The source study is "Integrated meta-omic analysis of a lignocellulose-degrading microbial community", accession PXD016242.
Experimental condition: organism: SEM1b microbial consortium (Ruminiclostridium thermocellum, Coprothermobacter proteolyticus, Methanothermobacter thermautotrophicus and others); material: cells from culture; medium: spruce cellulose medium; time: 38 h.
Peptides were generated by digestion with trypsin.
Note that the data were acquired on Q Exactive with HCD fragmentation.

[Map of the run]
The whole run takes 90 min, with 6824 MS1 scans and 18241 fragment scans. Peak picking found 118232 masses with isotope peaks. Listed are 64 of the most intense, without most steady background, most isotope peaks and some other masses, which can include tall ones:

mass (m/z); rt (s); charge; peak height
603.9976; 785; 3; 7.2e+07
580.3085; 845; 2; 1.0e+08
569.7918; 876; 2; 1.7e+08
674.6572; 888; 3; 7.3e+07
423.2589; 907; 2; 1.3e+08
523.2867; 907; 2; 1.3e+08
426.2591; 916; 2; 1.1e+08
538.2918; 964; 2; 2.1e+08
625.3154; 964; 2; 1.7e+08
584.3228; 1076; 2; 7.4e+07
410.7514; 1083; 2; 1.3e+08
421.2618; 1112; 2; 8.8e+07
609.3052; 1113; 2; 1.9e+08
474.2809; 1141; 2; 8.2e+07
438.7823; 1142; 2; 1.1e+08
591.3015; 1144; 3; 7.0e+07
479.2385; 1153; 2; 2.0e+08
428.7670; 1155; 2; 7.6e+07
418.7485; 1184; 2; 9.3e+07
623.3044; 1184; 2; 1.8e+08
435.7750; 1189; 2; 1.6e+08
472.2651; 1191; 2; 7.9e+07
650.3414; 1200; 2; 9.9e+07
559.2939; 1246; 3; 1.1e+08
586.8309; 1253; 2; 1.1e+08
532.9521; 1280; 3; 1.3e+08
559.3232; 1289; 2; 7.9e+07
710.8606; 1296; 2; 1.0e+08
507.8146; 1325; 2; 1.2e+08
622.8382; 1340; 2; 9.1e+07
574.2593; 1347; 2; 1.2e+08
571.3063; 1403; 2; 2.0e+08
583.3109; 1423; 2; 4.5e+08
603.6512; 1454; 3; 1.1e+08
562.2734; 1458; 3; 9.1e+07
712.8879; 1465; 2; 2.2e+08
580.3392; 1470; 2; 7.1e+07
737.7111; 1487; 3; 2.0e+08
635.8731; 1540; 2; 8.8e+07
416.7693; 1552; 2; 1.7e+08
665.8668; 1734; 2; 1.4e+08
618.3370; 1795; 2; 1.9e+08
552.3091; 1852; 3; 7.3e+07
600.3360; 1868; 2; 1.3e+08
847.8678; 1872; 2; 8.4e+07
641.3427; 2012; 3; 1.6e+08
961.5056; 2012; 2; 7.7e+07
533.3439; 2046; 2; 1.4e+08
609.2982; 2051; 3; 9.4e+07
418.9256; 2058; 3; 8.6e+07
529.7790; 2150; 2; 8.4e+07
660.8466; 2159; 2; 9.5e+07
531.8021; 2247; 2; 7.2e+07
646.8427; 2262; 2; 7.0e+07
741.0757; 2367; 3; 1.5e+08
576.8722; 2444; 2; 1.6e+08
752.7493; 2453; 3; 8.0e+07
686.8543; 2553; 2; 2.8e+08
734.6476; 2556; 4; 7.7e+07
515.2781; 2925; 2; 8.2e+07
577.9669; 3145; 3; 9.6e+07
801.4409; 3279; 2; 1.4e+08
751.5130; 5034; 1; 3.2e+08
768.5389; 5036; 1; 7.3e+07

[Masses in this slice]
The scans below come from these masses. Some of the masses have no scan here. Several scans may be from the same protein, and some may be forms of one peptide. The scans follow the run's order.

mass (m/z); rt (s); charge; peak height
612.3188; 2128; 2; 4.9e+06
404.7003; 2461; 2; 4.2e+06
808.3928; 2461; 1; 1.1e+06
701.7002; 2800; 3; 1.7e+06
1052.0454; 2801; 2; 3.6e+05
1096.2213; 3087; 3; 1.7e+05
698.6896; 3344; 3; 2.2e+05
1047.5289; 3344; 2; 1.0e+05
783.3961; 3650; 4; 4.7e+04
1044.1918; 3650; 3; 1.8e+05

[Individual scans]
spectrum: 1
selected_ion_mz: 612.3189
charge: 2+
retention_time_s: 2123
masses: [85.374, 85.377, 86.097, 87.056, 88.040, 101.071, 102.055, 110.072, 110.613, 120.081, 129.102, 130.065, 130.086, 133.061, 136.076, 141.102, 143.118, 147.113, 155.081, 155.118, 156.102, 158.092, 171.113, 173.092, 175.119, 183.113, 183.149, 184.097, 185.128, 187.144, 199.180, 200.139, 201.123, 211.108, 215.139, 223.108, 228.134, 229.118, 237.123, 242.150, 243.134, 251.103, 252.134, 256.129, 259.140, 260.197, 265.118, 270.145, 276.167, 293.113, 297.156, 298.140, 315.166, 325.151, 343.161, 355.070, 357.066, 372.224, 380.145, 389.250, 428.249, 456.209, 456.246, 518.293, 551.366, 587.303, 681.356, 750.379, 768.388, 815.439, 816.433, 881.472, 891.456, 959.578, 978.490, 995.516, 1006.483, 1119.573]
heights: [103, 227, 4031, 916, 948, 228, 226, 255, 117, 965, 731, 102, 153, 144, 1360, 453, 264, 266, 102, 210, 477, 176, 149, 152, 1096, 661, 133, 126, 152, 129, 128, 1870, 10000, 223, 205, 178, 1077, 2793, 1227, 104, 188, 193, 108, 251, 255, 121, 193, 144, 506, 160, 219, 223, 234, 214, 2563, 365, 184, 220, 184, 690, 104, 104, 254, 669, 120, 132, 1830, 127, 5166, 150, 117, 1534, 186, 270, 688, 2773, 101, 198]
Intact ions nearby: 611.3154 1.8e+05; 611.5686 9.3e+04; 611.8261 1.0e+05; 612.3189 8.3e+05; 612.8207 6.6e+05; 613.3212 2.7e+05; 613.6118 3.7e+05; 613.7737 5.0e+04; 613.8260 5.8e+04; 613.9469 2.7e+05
Marked peaks: 201.123 [a2]; 768.388 [y6]; 86.097 [immonium L/I]; 229.118 [b2]; 995.516 [y8]; 343.161 [b3]; 200.139 [int. IN-CO]; 681.356 [y5]; 881.472 [y7]; 136.076 [immonium Y]; 175.119 [y1]; 228.134 [int. IN]; 88.040 [a1]; 87.056 [immonium N]; 389.250 [y3]; 978.490 [y8-NH3]; 518.293 [y4]; 276.167 [y2]; 259.140 [y2-NH3]; 456.246 [b4]; 315.166 [a3]; 102.055 [immonium E]; 211.108 [b2-H2O]; 372.224 [y3-NH3]; 325.151 [b3-H2O]; 215.139 [int. LT]; 265.118 [int. YE-CO]; 251.103 [int. SY]; 243.134 [int. EL]; 380.145 [int. SYE]; 223.108 [int. SY-CO]; 158.092 [y1-NH3]; 293.113 [int. YE]; 187.144 [int. LT-CO]; 750.379 [y6-H2O]; 428.249 [a4]
Potential peptides:
- DINLSYELTR | 99%

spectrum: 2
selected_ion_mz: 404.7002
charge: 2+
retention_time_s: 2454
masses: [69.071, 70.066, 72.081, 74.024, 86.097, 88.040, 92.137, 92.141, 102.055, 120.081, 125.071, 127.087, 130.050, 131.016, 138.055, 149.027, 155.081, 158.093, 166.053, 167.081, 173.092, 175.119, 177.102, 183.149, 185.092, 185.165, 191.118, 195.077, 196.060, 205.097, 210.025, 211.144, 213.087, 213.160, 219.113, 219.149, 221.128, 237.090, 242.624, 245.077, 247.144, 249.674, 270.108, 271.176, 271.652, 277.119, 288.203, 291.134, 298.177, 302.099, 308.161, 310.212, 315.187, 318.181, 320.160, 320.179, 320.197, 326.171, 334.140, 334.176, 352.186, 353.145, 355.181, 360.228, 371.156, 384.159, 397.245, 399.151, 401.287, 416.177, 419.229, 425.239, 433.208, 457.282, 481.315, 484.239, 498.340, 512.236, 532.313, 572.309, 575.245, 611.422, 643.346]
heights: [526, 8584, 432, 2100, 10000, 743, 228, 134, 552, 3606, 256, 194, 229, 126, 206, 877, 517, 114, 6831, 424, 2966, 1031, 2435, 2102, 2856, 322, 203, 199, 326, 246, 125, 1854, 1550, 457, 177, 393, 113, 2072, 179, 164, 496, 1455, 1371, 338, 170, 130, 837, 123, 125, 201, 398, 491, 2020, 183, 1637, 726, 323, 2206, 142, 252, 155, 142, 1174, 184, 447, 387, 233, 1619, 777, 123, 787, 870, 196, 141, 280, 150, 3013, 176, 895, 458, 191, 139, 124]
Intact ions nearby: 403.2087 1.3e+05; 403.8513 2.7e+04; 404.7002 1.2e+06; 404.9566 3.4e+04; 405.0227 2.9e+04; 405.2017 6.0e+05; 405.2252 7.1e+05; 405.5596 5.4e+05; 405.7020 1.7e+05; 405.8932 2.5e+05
Marked peaks: 86.097 [immonium L/I]; 70.066 [immonium P]; 166.053 [y1]; 120.081 [immonium F]; 173.092 [y2-CH4SO]; 185.092 [a2]; 326.171 [b3]; 183.149 [int. PI-CO]; 237.090 [y2]; 211.144 [int. PI]; 320.160 [y3-CH4SO]; 213.087 [b2]; 532.313 [y5-CH4SO]; 425.239 [b4]; 419.229 [y4-CH4SO]; 88.040 [a1]; 102.055 [y1-CH4SO]; 247.144 [int. VF]; 310.212 [int. PIV]; 572.309 [b5]; 213.160 [int. IV]; 72.081 [immonium V]; 308.161 [b3-H2O]; 219.149 [int. VF-CO]; 384.159 [y3]; 185.165 [int. IV-CO]; 397.245 [a4]; 191.118 [int. FA-CO]; 195.077 [b2-H2O]; 360.228 [int. IVF]; 318.181 [int. VFA]; 219.113 [int. FA]; 457.282 [int. PIVF]; 298.177 [a3]; 643.346 [b6]
Potential peptides:
- DPIVFAM[+15.9949] | 95%

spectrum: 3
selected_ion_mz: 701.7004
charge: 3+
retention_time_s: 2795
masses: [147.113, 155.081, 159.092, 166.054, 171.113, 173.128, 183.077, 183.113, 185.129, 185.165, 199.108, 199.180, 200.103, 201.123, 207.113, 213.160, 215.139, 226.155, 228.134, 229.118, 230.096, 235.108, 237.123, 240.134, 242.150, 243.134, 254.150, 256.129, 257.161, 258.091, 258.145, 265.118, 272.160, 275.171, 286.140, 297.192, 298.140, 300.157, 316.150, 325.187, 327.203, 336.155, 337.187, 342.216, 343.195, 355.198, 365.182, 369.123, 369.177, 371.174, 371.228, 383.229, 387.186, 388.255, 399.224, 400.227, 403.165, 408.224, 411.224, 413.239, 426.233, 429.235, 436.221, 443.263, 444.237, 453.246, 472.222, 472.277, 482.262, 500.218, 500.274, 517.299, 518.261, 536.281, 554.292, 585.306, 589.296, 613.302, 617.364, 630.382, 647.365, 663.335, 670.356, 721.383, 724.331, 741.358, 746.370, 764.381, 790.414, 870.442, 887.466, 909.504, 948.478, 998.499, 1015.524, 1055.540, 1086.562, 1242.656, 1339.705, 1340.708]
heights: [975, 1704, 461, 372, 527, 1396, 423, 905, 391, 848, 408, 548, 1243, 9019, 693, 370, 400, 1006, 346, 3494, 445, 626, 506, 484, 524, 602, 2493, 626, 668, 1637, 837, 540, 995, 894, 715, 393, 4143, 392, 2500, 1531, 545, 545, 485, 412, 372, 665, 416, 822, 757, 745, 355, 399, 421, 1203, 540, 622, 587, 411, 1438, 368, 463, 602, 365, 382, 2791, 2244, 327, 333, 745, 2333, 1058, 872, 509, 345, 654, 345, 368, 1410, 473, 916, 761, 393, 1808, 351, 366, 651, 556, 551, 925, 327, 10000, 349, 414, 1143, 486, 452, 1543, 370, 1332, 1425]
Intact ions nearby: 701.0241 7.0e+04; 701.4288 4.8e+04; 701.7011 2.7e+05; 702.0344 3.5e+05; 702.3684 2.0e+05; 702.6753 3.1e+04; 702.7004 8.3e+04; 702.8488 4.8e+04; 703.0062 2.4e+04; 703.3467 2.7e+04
Marked peaks: 887.466 [y7]; 201.123 [a2]; 298.140 [b3-H2O]; 229.118 [b2]; 444.237 [y7++]; 316.150 [b3]; 254.150 [int. PGV]; 500.218 [int. PC[+57.0215]IE]; 453.246 [int. PGVAQ]; 670.356 [y12++]; 155.081 [int. PG]; 258.091 [int. PC[+57.0215]]; 1086.562 [y9]; 325.187 [int. PGVA]; 411.224 [b4-H2O]; 1340.708 [y12 M+1]; 613.302 [int. PC[+57.0215]IEI]; 1339.705 [y12]; 200.103 [int. AQ]; 388.255 [y3]; 998.499 [y8-NH3]; 500.274 [b5]; 272.160 [int. SLA]; 147.113 [y1]; 790.414 [y6]; 630.382 [y5]; 275.171 [y2]; 517.299 [y4]; 258.145 [y2-NH3]; 371.174 [int. PC[+57.0215]I]; 482.262 [b5-H2O]; 207.113 [int. AY-CO]; 257.161 [y2-H2O]; 355.198 [int. TPGV]; 741.358 [int. PC[+57.0215]IEIQ]; 256.129 [int. TPG]; 235.108 [int. AY]; 429.235 [b4]; 243.134 [int. IE]; 403.165 [int. C[+57.0215]IE]; 746.370 [b7-H2O]; 764.381 [b7]; 336.155 [int. AYT]; 265.118 [int. YT]; 171.113 [int. VA]; 242.150 [int. IQ]; 237.123 [int. YT-CO]; 1015.524 [y8]; 230.096 [int. PC[+57.0215]-CO]; 199.108 [int. TP]; 215.139 [int. IE-CO]; 663.335 [b6]; 185.129 [int. LA]; 1242.656 [y11]; 371.228 [y3-NH3]; 228.134 [int. GVA]; 472.277 [a5]; 870.442 [y7-NH3]
Potential peptides:
- DLSLAYTPGVAQPC[+57.0215]IEIQK | 99%

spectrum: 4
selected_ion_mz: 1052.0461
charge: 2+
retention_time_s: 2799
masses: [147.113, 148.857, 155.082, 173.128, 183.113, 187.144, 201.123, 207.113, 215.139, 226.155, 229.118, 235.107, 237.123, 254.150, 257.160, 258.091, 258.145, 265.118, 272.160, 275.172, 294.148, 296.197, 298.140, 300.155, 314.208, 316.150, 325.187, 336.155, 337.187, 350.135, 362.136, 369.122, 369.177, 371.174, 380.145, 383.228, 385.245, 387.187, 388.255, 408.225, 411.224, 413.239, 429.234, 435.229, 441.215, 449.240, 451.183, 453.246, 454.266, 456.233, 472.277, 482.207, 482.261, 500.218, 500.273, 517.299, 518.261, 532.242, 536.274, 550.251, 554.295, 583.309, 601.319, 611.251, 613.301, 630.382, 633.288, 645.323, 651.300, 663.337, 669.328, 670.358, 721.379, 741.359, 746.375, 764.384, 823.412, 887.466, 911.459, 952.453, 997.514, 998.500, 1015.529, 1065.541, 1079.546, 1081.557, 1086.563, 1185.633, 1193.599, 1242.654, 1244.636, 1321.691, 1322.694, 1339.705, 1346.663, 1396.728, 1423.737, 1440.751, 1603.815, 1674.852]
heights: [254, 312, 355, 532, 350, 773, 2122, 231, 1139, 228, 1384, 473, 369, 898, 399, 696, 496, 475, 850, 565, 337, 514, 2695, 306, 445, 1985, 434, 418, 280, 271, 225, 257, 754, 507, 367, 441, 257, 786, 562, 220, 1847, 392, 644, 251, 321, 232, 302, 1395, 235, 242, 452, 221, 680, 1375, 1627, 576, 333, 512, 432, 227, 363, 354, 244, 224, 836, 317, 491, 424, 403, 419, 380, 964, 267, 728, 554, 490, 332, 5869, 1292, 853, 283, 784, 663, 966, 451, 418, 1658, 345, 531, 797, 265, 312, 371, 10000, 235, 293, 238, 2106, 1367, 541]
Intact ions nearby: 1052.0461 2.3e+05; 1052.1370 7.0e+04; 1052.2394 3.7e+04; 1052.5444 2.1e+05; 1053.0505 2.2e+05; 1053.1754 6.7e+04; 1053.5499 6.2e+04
Same neutral mass as scan 3, in a different charge state and at about the same time. Recurring here: that scan's y4, y5, y7, y8, y9, y11, y12 and y12++.
Marked peaks: 1339.705 [y12]; 887.466 [y7]; 298.140 [b3-H2O]; 201.123 [a2]; 1440.751 [y13]; 316.150 [b3]; 411.224 [b4-H2O]; 1086.563 [y9]; 500.273 [b5]; 453.246 [int. PGVAQ]; 229.118 [b2]; 500.218 [int. PC[+57.0215]IE]; 1603.815 [y14]; 670.358 [y12++]; 254.150 [int. PGV]; 272.160 [int. SLA]; 613.301 [int. PC[+57.0215]IEI]; 1242.654 [y11]; 998.500 [y8-NH3]; 741.359 [int. PC[+57.0215]IEIQ]; 258.091 [int. PC[+57.0215]]; 482.261 [b5-H2O]; 1015.529 [y8]; 429.234 [b4]; 517.299 [y4]; 275.172 [y2]; 388.255 [y3]; 746.375 [b7-H2O]; 1674.852 [y15]; 296.197 [int. LSL-H2O]; 371.174 [int. PC[+57.0215]I]; 258.145 [y2-NH3]; 764.384 [b7]; 265.118 [int. YT]; 235.107 [int. AY]; 472.277 [a5]; 314.208 [int. LSL]; 325.187 [int. PGVA]; 645.323 [b6-H2O]; 663.337 [b6]; 336.155 [int. AYT]; 257.160 [y2-H2O]; 1322.694 [y12-H2O M+1]; 237.123 [int. YT-CO]; 155.082 [int. PG]; 1185.633 [y10]; 630.382 [y5]; 1321.691 [y12-H2O]; 997.514 [y8-H2O]; 385.245 [int. LSLA]; 147.113 [y1]; 1423.737 [y13-NH3]; 449.240 [int. LAYT]; 207.113 [int. AY-CO]
Potential peptides:
- DLSLAYTPGVAQPC[+57.0215]IEIQK | 99%

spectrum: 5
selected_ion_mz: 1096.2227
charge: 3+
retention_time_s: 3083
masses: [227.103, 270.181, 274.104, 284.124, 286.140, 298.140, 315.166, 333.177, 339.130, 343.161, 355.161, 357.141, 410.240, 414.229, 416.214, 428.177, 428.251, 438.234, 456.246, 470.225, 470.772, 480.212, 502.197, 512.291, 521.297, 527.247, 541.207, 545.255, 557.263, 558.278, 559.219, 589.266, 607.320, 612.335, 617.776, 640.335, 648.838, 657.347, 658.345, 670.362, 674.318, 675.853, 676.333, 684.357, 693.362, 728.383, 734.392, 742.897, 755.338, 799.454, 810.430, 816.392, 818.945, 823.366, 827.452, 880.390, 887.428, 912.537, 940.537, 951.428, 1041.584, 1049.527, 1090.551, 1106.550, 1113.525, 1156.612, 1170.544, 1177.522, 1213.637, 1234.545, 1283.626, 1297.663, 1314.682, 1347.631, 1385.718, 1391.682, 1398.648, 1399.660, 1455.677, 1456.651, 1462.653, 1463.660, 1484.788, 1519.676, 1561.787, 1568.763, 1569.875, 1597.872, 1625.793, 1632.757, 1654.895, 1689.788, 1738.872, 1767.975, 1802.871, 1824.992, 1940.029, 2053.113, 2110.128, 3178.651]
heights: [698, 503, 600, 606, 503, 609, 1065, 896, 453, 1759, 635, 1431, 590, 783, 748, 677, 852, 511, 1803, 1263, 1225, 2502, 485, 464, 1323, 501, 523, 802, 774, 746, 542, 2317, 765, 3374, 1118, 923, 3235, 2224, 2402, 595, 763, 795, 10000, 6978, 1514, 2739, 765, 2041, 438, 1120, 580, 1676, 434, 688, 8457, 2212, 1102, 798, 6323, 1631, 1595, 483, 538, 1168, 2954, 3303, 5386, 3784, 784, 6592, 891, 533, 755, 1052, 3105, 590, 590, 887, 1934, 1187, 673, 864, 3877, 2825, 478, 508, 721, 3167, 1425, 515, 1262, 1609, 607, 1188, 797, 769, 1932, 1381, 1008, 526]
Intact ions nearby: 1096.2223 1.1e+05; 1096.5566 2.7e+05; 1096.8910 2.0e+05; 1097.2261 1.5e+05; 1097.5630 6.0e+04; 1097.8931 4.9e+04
Marked peaks: 676.333 [y6]; 827.452 [b7]; 684.357 [b13-H2O++]; 1234.545 [y12]; 940.537 [b8]; 1170.544 [y12-CH4SO]; 1484.788 [b14]; 1177.522 [y11]; 612.335 [y6-CH4SO]; 1156.612 [b10]; 648.838 [b12-H2O++]; 1597.872 [b15]; 1385.718 [b13]; 1113.525 [y11-CH4SO]; 1519.676 [y15]; 728.383 [b6]; 480.212 [y4]; 589.266 [y11++]; 657.347 [b5]; 880.390 [y8]; 742.897 [b14++]; 1455.677 [y15-CH4SO]; 1940.029 [b19]; 343.161 [int. GLGD]; 816.392 [y8-CH4SO]; 951.428 [y9]; 1689.788 [y17]; 1041.584 [b9]; 693.362 [b13++]; 1625.793 [y17-CH4SO]; 2053.113 [b20]; 521.297 [b9++]; 1654.895 [b16]; 470.772 [b8++]; 1767.975 [b17]; 799.454 [a7]; 617.776 [y12++]; 887.428 [y9-CH4SO]; 315.166 [y3-H2O]; 1347.631 [y13]; 2110.128 [b21]; 333.177 [y3]; 1283.626 [y13-CH4SO]; 1463.660 [y14 M+1]; 912.537 [a8]; 1802.871 [y18]; 1213.637 [b11]; 414.229 [b7++]; 557.263 [y11-CH4SO++]; 1824.992 [b18]; 607.320 [b11++]; 674.318 [y13++]; 1314.682 [b12]; 416.214 [y4-CH4SO]; 558.278 [b4]; 1569.875 [a15]; 227.103 [int. PE]; 823.366 [y7]; 1462.653 [y14]; 355.161 [int. GPEA]; 298.140 [int. PEA]; 1738.872 [y18-CH4SO]; 284.124 [int. GPE]; 274.104 [int. TDG]; 810.430 [b7-NH3]; 1090.551 [p-NH3+++]; 1297.663 [b12-NH3]; 1632.757 [y16]; 1568.763 [y16-CH4SO]; 270.181 [int. VAV]; 286.140 [int. LGD]; 502.197 [int. PEAGM[+15.9949]]; 512.291 [b9-H2O++]; 818.945 [b16-H2O++]
Potential peptides:
- RWNTVAVITDGTAVLGLGDIGPEAGM[+15.9949]PVM[+15.9949]EGK | 99%

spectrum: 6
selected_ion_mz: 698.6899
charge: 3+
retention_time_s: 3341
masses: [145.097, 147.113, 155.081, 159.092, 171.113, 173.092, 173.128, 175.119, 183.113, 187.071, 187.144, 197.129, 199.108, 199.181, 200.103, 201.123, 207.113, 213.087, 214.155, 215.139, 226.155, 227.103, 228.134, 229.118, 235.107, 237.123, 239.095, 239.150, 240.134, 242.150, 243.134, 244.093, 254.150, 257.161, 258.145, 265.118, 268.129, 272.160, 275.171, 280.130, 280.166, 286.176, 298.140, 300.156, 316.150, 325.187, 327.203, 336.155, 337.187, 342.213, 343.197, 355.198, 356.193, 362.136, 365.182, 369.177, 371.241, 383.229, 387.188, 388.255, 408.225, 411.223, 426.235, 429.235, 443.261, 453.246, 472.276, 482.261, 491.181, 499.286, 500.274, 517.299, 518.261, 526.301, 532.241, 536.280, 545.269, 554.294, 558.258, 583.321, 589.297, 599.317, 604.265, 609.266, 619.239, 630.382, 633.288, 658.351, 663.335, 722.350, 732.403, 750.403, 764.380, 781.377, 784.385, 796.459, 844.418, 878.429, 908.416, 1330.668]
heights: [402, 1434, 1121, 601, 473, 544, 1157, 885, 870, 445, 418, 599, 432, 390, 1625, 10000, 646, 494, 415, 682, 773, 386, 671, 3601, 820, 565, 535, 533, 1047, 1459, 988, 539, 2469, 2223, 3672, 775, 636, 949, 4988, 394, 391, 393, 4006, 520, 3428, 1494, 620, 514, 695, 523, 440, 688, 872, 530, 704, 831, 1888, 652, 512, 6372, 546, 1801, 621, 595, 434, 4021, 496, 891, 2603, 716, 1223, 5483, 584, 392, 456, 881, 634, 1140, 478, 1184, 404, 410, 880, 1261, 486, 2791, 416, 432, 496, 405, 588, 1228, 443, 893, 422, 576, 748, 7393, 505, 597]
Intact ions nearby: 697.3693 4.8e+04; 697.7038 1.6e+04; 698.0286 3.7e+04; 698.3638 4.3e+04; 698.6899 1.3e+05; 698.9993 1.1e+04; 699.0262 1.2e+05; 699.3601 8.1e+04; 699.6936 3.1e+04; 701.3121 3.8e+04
Against scan 4, the neutral mass is about 9.03 Da lighter. The peaks in common include scan 4's b5, b6, b7, y1, y2, y3, y4 and y5. Moved by the same mass: that scan's y7 to 878.429, y12 to 1330.668.
Marked peaks: 201.123 [a2]; 878.429 [y7]; 388.255 [y3]; 517.299 [y4]; 275.171 [y2]; 453.246 [int. PGVAQ]; 298.140 [b3-H2O]; 258.145 [y2-NH3]; 229.118 [b2]; 316.150 [b3]; 630.382 [y5]; 491.181 [int. PC[+47.9847]IE]; 254.150 [int. PGV]; 257.161 [y2-H2O]; 411.223 [b4-H2O]; 200.103 [int. AQ]; 325.187 [int. PGVA]; 242.150 [int. IQ]; 147.113 [y1]; 500.274 [b5]; 155.081 [int. PG]; 243.134 [int. IE]; 272.160 [int. SLA]; 781.377 [y6]; 482.261 [b5-H2O]; 604.265 [int. PC[+47.9847]IEI]; 356.193 [int. GVAQ]; 235.107 [int. AY]; 265.118 [int. YT]; 499.286 [y4-H2O]; 355.198 [int. TPGV]; 215.139 [int. IE-CO]; 228.134 [int. GVA]; 207.113 [int. AY-CO]; 1330.668 [y12]; 429.235 [b4]; 237.123 [int. YT-CO]; 362.136 [int. PC[+47.9847]I]; 336.155 [int. AYT]; 472.276 [a5]; 663.335 [b6]; 171.113 [int. VA]; 764.380 [b7]; 199.108 [int. TP]; 214.155 [int. IQ-CO]
Potential peptides:
- DLSLAYTPGVAQPC[+47.9847]IEIQK | 90%

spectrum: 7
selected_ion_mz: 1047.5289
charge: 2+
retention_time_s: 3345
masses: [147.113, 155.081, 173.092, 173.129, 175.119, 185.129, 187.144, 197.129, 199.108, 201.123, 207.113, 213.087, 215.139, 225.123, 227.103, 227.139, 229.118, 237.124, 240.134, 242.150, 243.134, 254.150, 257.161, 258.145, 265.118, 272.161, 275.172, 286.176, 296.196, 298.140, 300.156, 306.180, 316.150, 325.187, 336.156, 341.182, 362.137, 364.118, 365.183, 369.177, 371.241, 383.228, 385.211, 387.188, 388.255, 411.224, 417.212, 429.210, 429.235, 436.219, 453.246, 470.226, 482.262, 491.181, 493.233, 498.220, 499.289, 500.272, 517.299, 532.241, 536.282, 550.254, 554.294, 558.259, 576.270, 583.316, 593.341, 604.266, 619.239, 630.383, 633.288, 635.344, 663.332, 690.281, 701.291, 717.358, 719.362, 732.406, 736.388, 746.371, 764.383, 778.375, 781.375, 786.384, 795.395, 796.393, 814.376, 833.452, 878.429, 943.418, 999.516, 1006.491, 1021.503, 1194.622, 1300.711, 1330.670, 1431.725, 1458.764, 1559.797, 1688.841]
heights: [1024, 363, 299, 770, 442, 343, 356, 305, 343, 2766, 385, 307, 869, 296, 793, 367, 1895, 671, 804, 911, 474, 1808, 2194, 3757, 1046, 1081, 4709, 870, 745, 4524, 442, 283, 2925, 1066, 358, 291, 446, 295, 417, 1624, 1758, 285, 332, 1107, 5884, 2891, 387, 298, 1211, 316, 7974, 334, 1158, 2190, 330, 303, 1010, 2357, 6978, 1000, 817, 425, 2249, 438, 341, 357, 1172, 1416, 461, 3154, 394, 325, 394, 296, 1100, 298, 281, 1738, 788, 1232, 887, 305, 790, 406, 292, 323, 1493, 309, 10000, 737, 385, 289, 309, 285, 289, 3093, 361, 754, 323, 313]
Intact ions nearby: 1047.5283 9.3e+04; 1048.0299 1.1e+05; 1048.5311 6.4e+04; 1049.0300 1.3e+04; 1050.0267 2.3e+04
The same neutral mass as scan 6, in a different charge state and at about the same time. The peaks in common include scan 6's y1, y2, y3, y4, y5, y6, y7 and y12.
Marked peaks: 878.429 [y7]; 453.246 [int. PGVAQ]; 517.299 [y4]; 388.255 [y3]; 275.172 [y2]; 298.140 [b3-H2O]; 258.145 [y2-NH3]; 630.383 [y5]; 1330.670 [y12]; 316.150 [b3]; 411.224 [b4-H2O]; 201.123 [a2]; 500.272 [b5]; 257.161 [y2-H2O]; 491.181 [int. PC[+47.9847]IE]; 229.118 [b2]; 254.150 [int. PGV]; 604.266 [int. PC[+47.9847]IEI]; 746.371 [b7-H2O]; 429.235 [b4]; 482.262 [b5-H2O]; 272.161 [int. SLA]; 325.187 [int. PGVA]; 265.118 [int. YT]; 147.113 [y1]; 499.289 [y4-H2O]; 242.150 [int. IQ]; 764.383 [b7]; 215.139 [int. IE-CO]; 781.375 [y6]; 736.388 [a7]; 237.124 [int. YT-CO]; 243.134 [int. IE]; 362.137 [int. PC[+47.9847]I]; 663.332 [b6]; 999.516 [b10-H2O]; 155.081 [int. PG]; 1431.725 [y13]; 336.156 [int. AYT]; 185.129 [int. LA]; 199.108 [int. TP]; 635.344 [a6]; 225.123 [int. IE-H2O]; 1006.491 [y8]
Potential peptides:
- DLSLAYTPGVAQPC[+47.9847]IEIQK | 90%

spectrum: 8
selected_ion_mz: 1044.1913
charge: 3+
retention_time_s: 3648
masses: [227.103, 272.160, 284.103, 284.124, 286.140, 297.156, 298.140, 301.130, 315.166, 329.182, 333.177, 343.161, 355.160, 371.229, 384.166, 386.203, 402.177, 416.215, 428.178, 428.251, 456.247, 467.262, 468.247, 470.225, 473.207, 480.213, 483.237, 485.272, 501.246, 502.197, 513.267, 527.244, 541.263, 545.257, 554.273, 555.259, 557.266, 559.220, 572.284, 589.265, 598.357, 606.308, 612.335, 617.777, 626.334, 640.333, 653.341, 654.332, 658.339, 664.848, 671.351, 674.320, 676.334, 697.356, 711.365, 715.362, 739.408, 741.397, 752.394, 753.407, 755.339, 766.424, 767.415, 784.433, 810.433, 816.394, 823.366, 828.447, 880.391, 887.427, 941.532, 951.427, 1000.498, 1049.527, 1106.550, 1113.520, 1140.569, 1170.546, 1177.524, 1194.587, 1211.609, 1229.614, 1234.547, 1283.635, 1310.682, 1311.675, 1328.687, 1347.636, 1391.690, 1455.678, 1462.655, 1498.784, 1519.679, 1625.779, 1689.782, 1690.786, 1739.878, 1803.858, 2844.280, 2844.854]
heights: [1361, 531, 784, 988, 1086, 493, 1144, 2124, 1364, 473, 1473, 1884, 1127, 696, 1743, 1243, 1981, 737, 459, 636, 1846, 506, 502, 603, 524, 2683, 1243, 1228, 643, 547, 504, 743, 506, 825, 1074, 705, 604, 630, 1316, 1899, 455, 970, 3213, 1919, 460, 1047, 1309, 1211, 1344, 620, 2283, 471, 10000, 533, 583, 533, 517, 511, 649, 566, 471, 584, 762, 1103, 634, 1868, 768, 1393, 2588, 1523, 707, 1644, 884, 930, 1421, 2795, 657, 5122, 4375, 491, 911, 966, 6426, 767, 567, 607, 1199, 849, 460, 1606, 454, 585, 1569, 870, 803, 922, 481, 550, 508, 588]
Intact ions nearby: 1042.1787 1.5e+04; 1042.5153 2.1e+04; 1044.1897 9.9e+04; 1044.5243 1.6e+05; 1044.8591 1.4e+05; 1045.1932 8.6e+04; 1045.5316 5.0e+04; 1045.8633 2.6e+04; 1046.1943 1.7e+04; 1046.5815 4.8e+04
Relative to scan 5, this peptide measures about 156.09 Da lighter. Shared peaks include scan 5's y11++, y12, y12++, y13, y13++, y14, y15 and y17. Moved by the same mass: that scan's b4 to 402.177 (b3 here), b5 to 501.246 (b4 here), b6 to 572.284 (b5 here), b7 to 671.351 (b6 here), b8 to 784.433 (b7 here).
Marked peaks: 676.334 [y6]; 1234.547 [y12]; 1170.546 [y12-CH4SO]; 1177.524 [y11]; 612.335 [y6-CH4SO]; 1113.520 [y11-CH4SO]; 480.213 [y4]; 880.391 [y8]; 671.351 [b6]; 301.130 [b2]; 402.177 [b3]; 617.777 [y12++]; 589.265 [y11++]; 343.161 [int. GLGD]; 816.394 [y8-CH4SO]; 384.166 [b3-H2O]; 951.427 [y9]; 1455.678 [y15-CH4SO]; 1519.679 [y15]; 887.427 [y9-CH4SO]; 333.177 [y3]; 315.166 [y3-H2O]; 227.103 [int. PE]; 572.284 [b5]; 653.341 [b6-H2O]; 386.203 [int. NTVA]; 483.237 [b4-H2O]; 654.332 [b6-NH3]; 1328.687 [b13]; 298.140 [int. PEA]; 355.160 [int. GPEA]; 784.433 [b7]; 286.140 [int. LGD]; 554.273 [b5-H2O]; 284.124 [int. GPE]; 1229.614 [b12]; 1690.786 [y17 M+1]; 1211.609 [b12-H2O]; 1625.779 [y17-CH4SO]; 1347.636 [y13]; 1689.782 [y17]; 284.103 [b2-NH3]; 823.366 [y7]; 1283.635 [y13-CH4SO]; 767.415 [b7-NH3]; 416.215 [y4-CH4SO]; 555.259 [b5-NH3]; 371.229 [int. TVAV]; 1140.569 [b11-H2O]; 501.246 [b4]; 1311.675 [b13-H2O M+1]; 557.266 [y11-CH4SO++]; 1498.784 [b15]; 766.424 [b7-H2O]; 1310.682 [b13-H2O]; 502.197 [int. PEAGM[+15.9949]]; 272.160 [int. TVA]; 473.207 [int. PVM[+15.9949]E]; 329.182 [int. GTAV]; 674.320 [y13++]; 1462.655 [y14]
Potential peptides:
- WNTVAVITDGTAVLGLGDIGPEAGM[+15.9949]PVM[+15.9949]EGK | 99%

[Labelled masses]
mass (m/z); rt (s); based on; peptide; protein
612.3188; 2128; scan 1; DINLSYELTR; NAD-dependent malic enzyme (L7VN81)
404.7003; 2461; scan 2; DPIVFAM[+15.9949]; NAD-dependent malic enzyme (L7VN81)
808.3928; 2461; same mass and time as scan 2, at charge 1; DPIVFAM[+15.9949]; NAD-dependent malic enzyme (L7VN81)
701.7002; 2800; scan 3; DLSLAYTPGVAQPC[+57.0215]IEIQK; NAD-dependent malic enzyme (L7VN81)
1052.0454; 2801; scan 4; DLSLAYTPGVAQPC[+57.0215]IEIQK; NAD-dependent malic enzyme (L7VN81)
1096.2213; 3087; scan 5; RWNTVAVITDGTAVLGLGDIGPEAGM[+15.9949]PVM[+15.9949]EGK; NAD-dependent malic enzyme (L7VN81)
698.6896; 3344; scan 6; DLSLAYTPGVAQPC[+47.9847]IEIQK; NAD-dependent malic enzyme (L7VN81)
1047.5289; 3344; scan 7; DLSLAYTPGVAQPC[+47.9847]IEIQK; NAD-dependent malic enzyme (L7VN81)
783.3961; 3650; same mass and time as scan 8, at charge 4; WNTVAVITDGTAVLGLGDIGPEAGM[+15.9949]PVM[+15.9949]EGK; NAD-dependent malic enzyme (L7VN81)
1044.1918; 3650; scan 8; WNTVAVITDGTAVLGLGDIGPEAGM[+15.9949]PVM[+15.9949]EGK; NAD-dependent malic enzyme (L7VN81)

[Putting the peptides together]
- Scans 1, 2, 3, 4, 5, 6, 7 and 8: 5 peptides of NAD-dependent malic enzyme (Cst_c27250, L7VN81, Thermoclostridium stercorarium). These scans cover residues 31-91 and 277-283 of its 390 residues.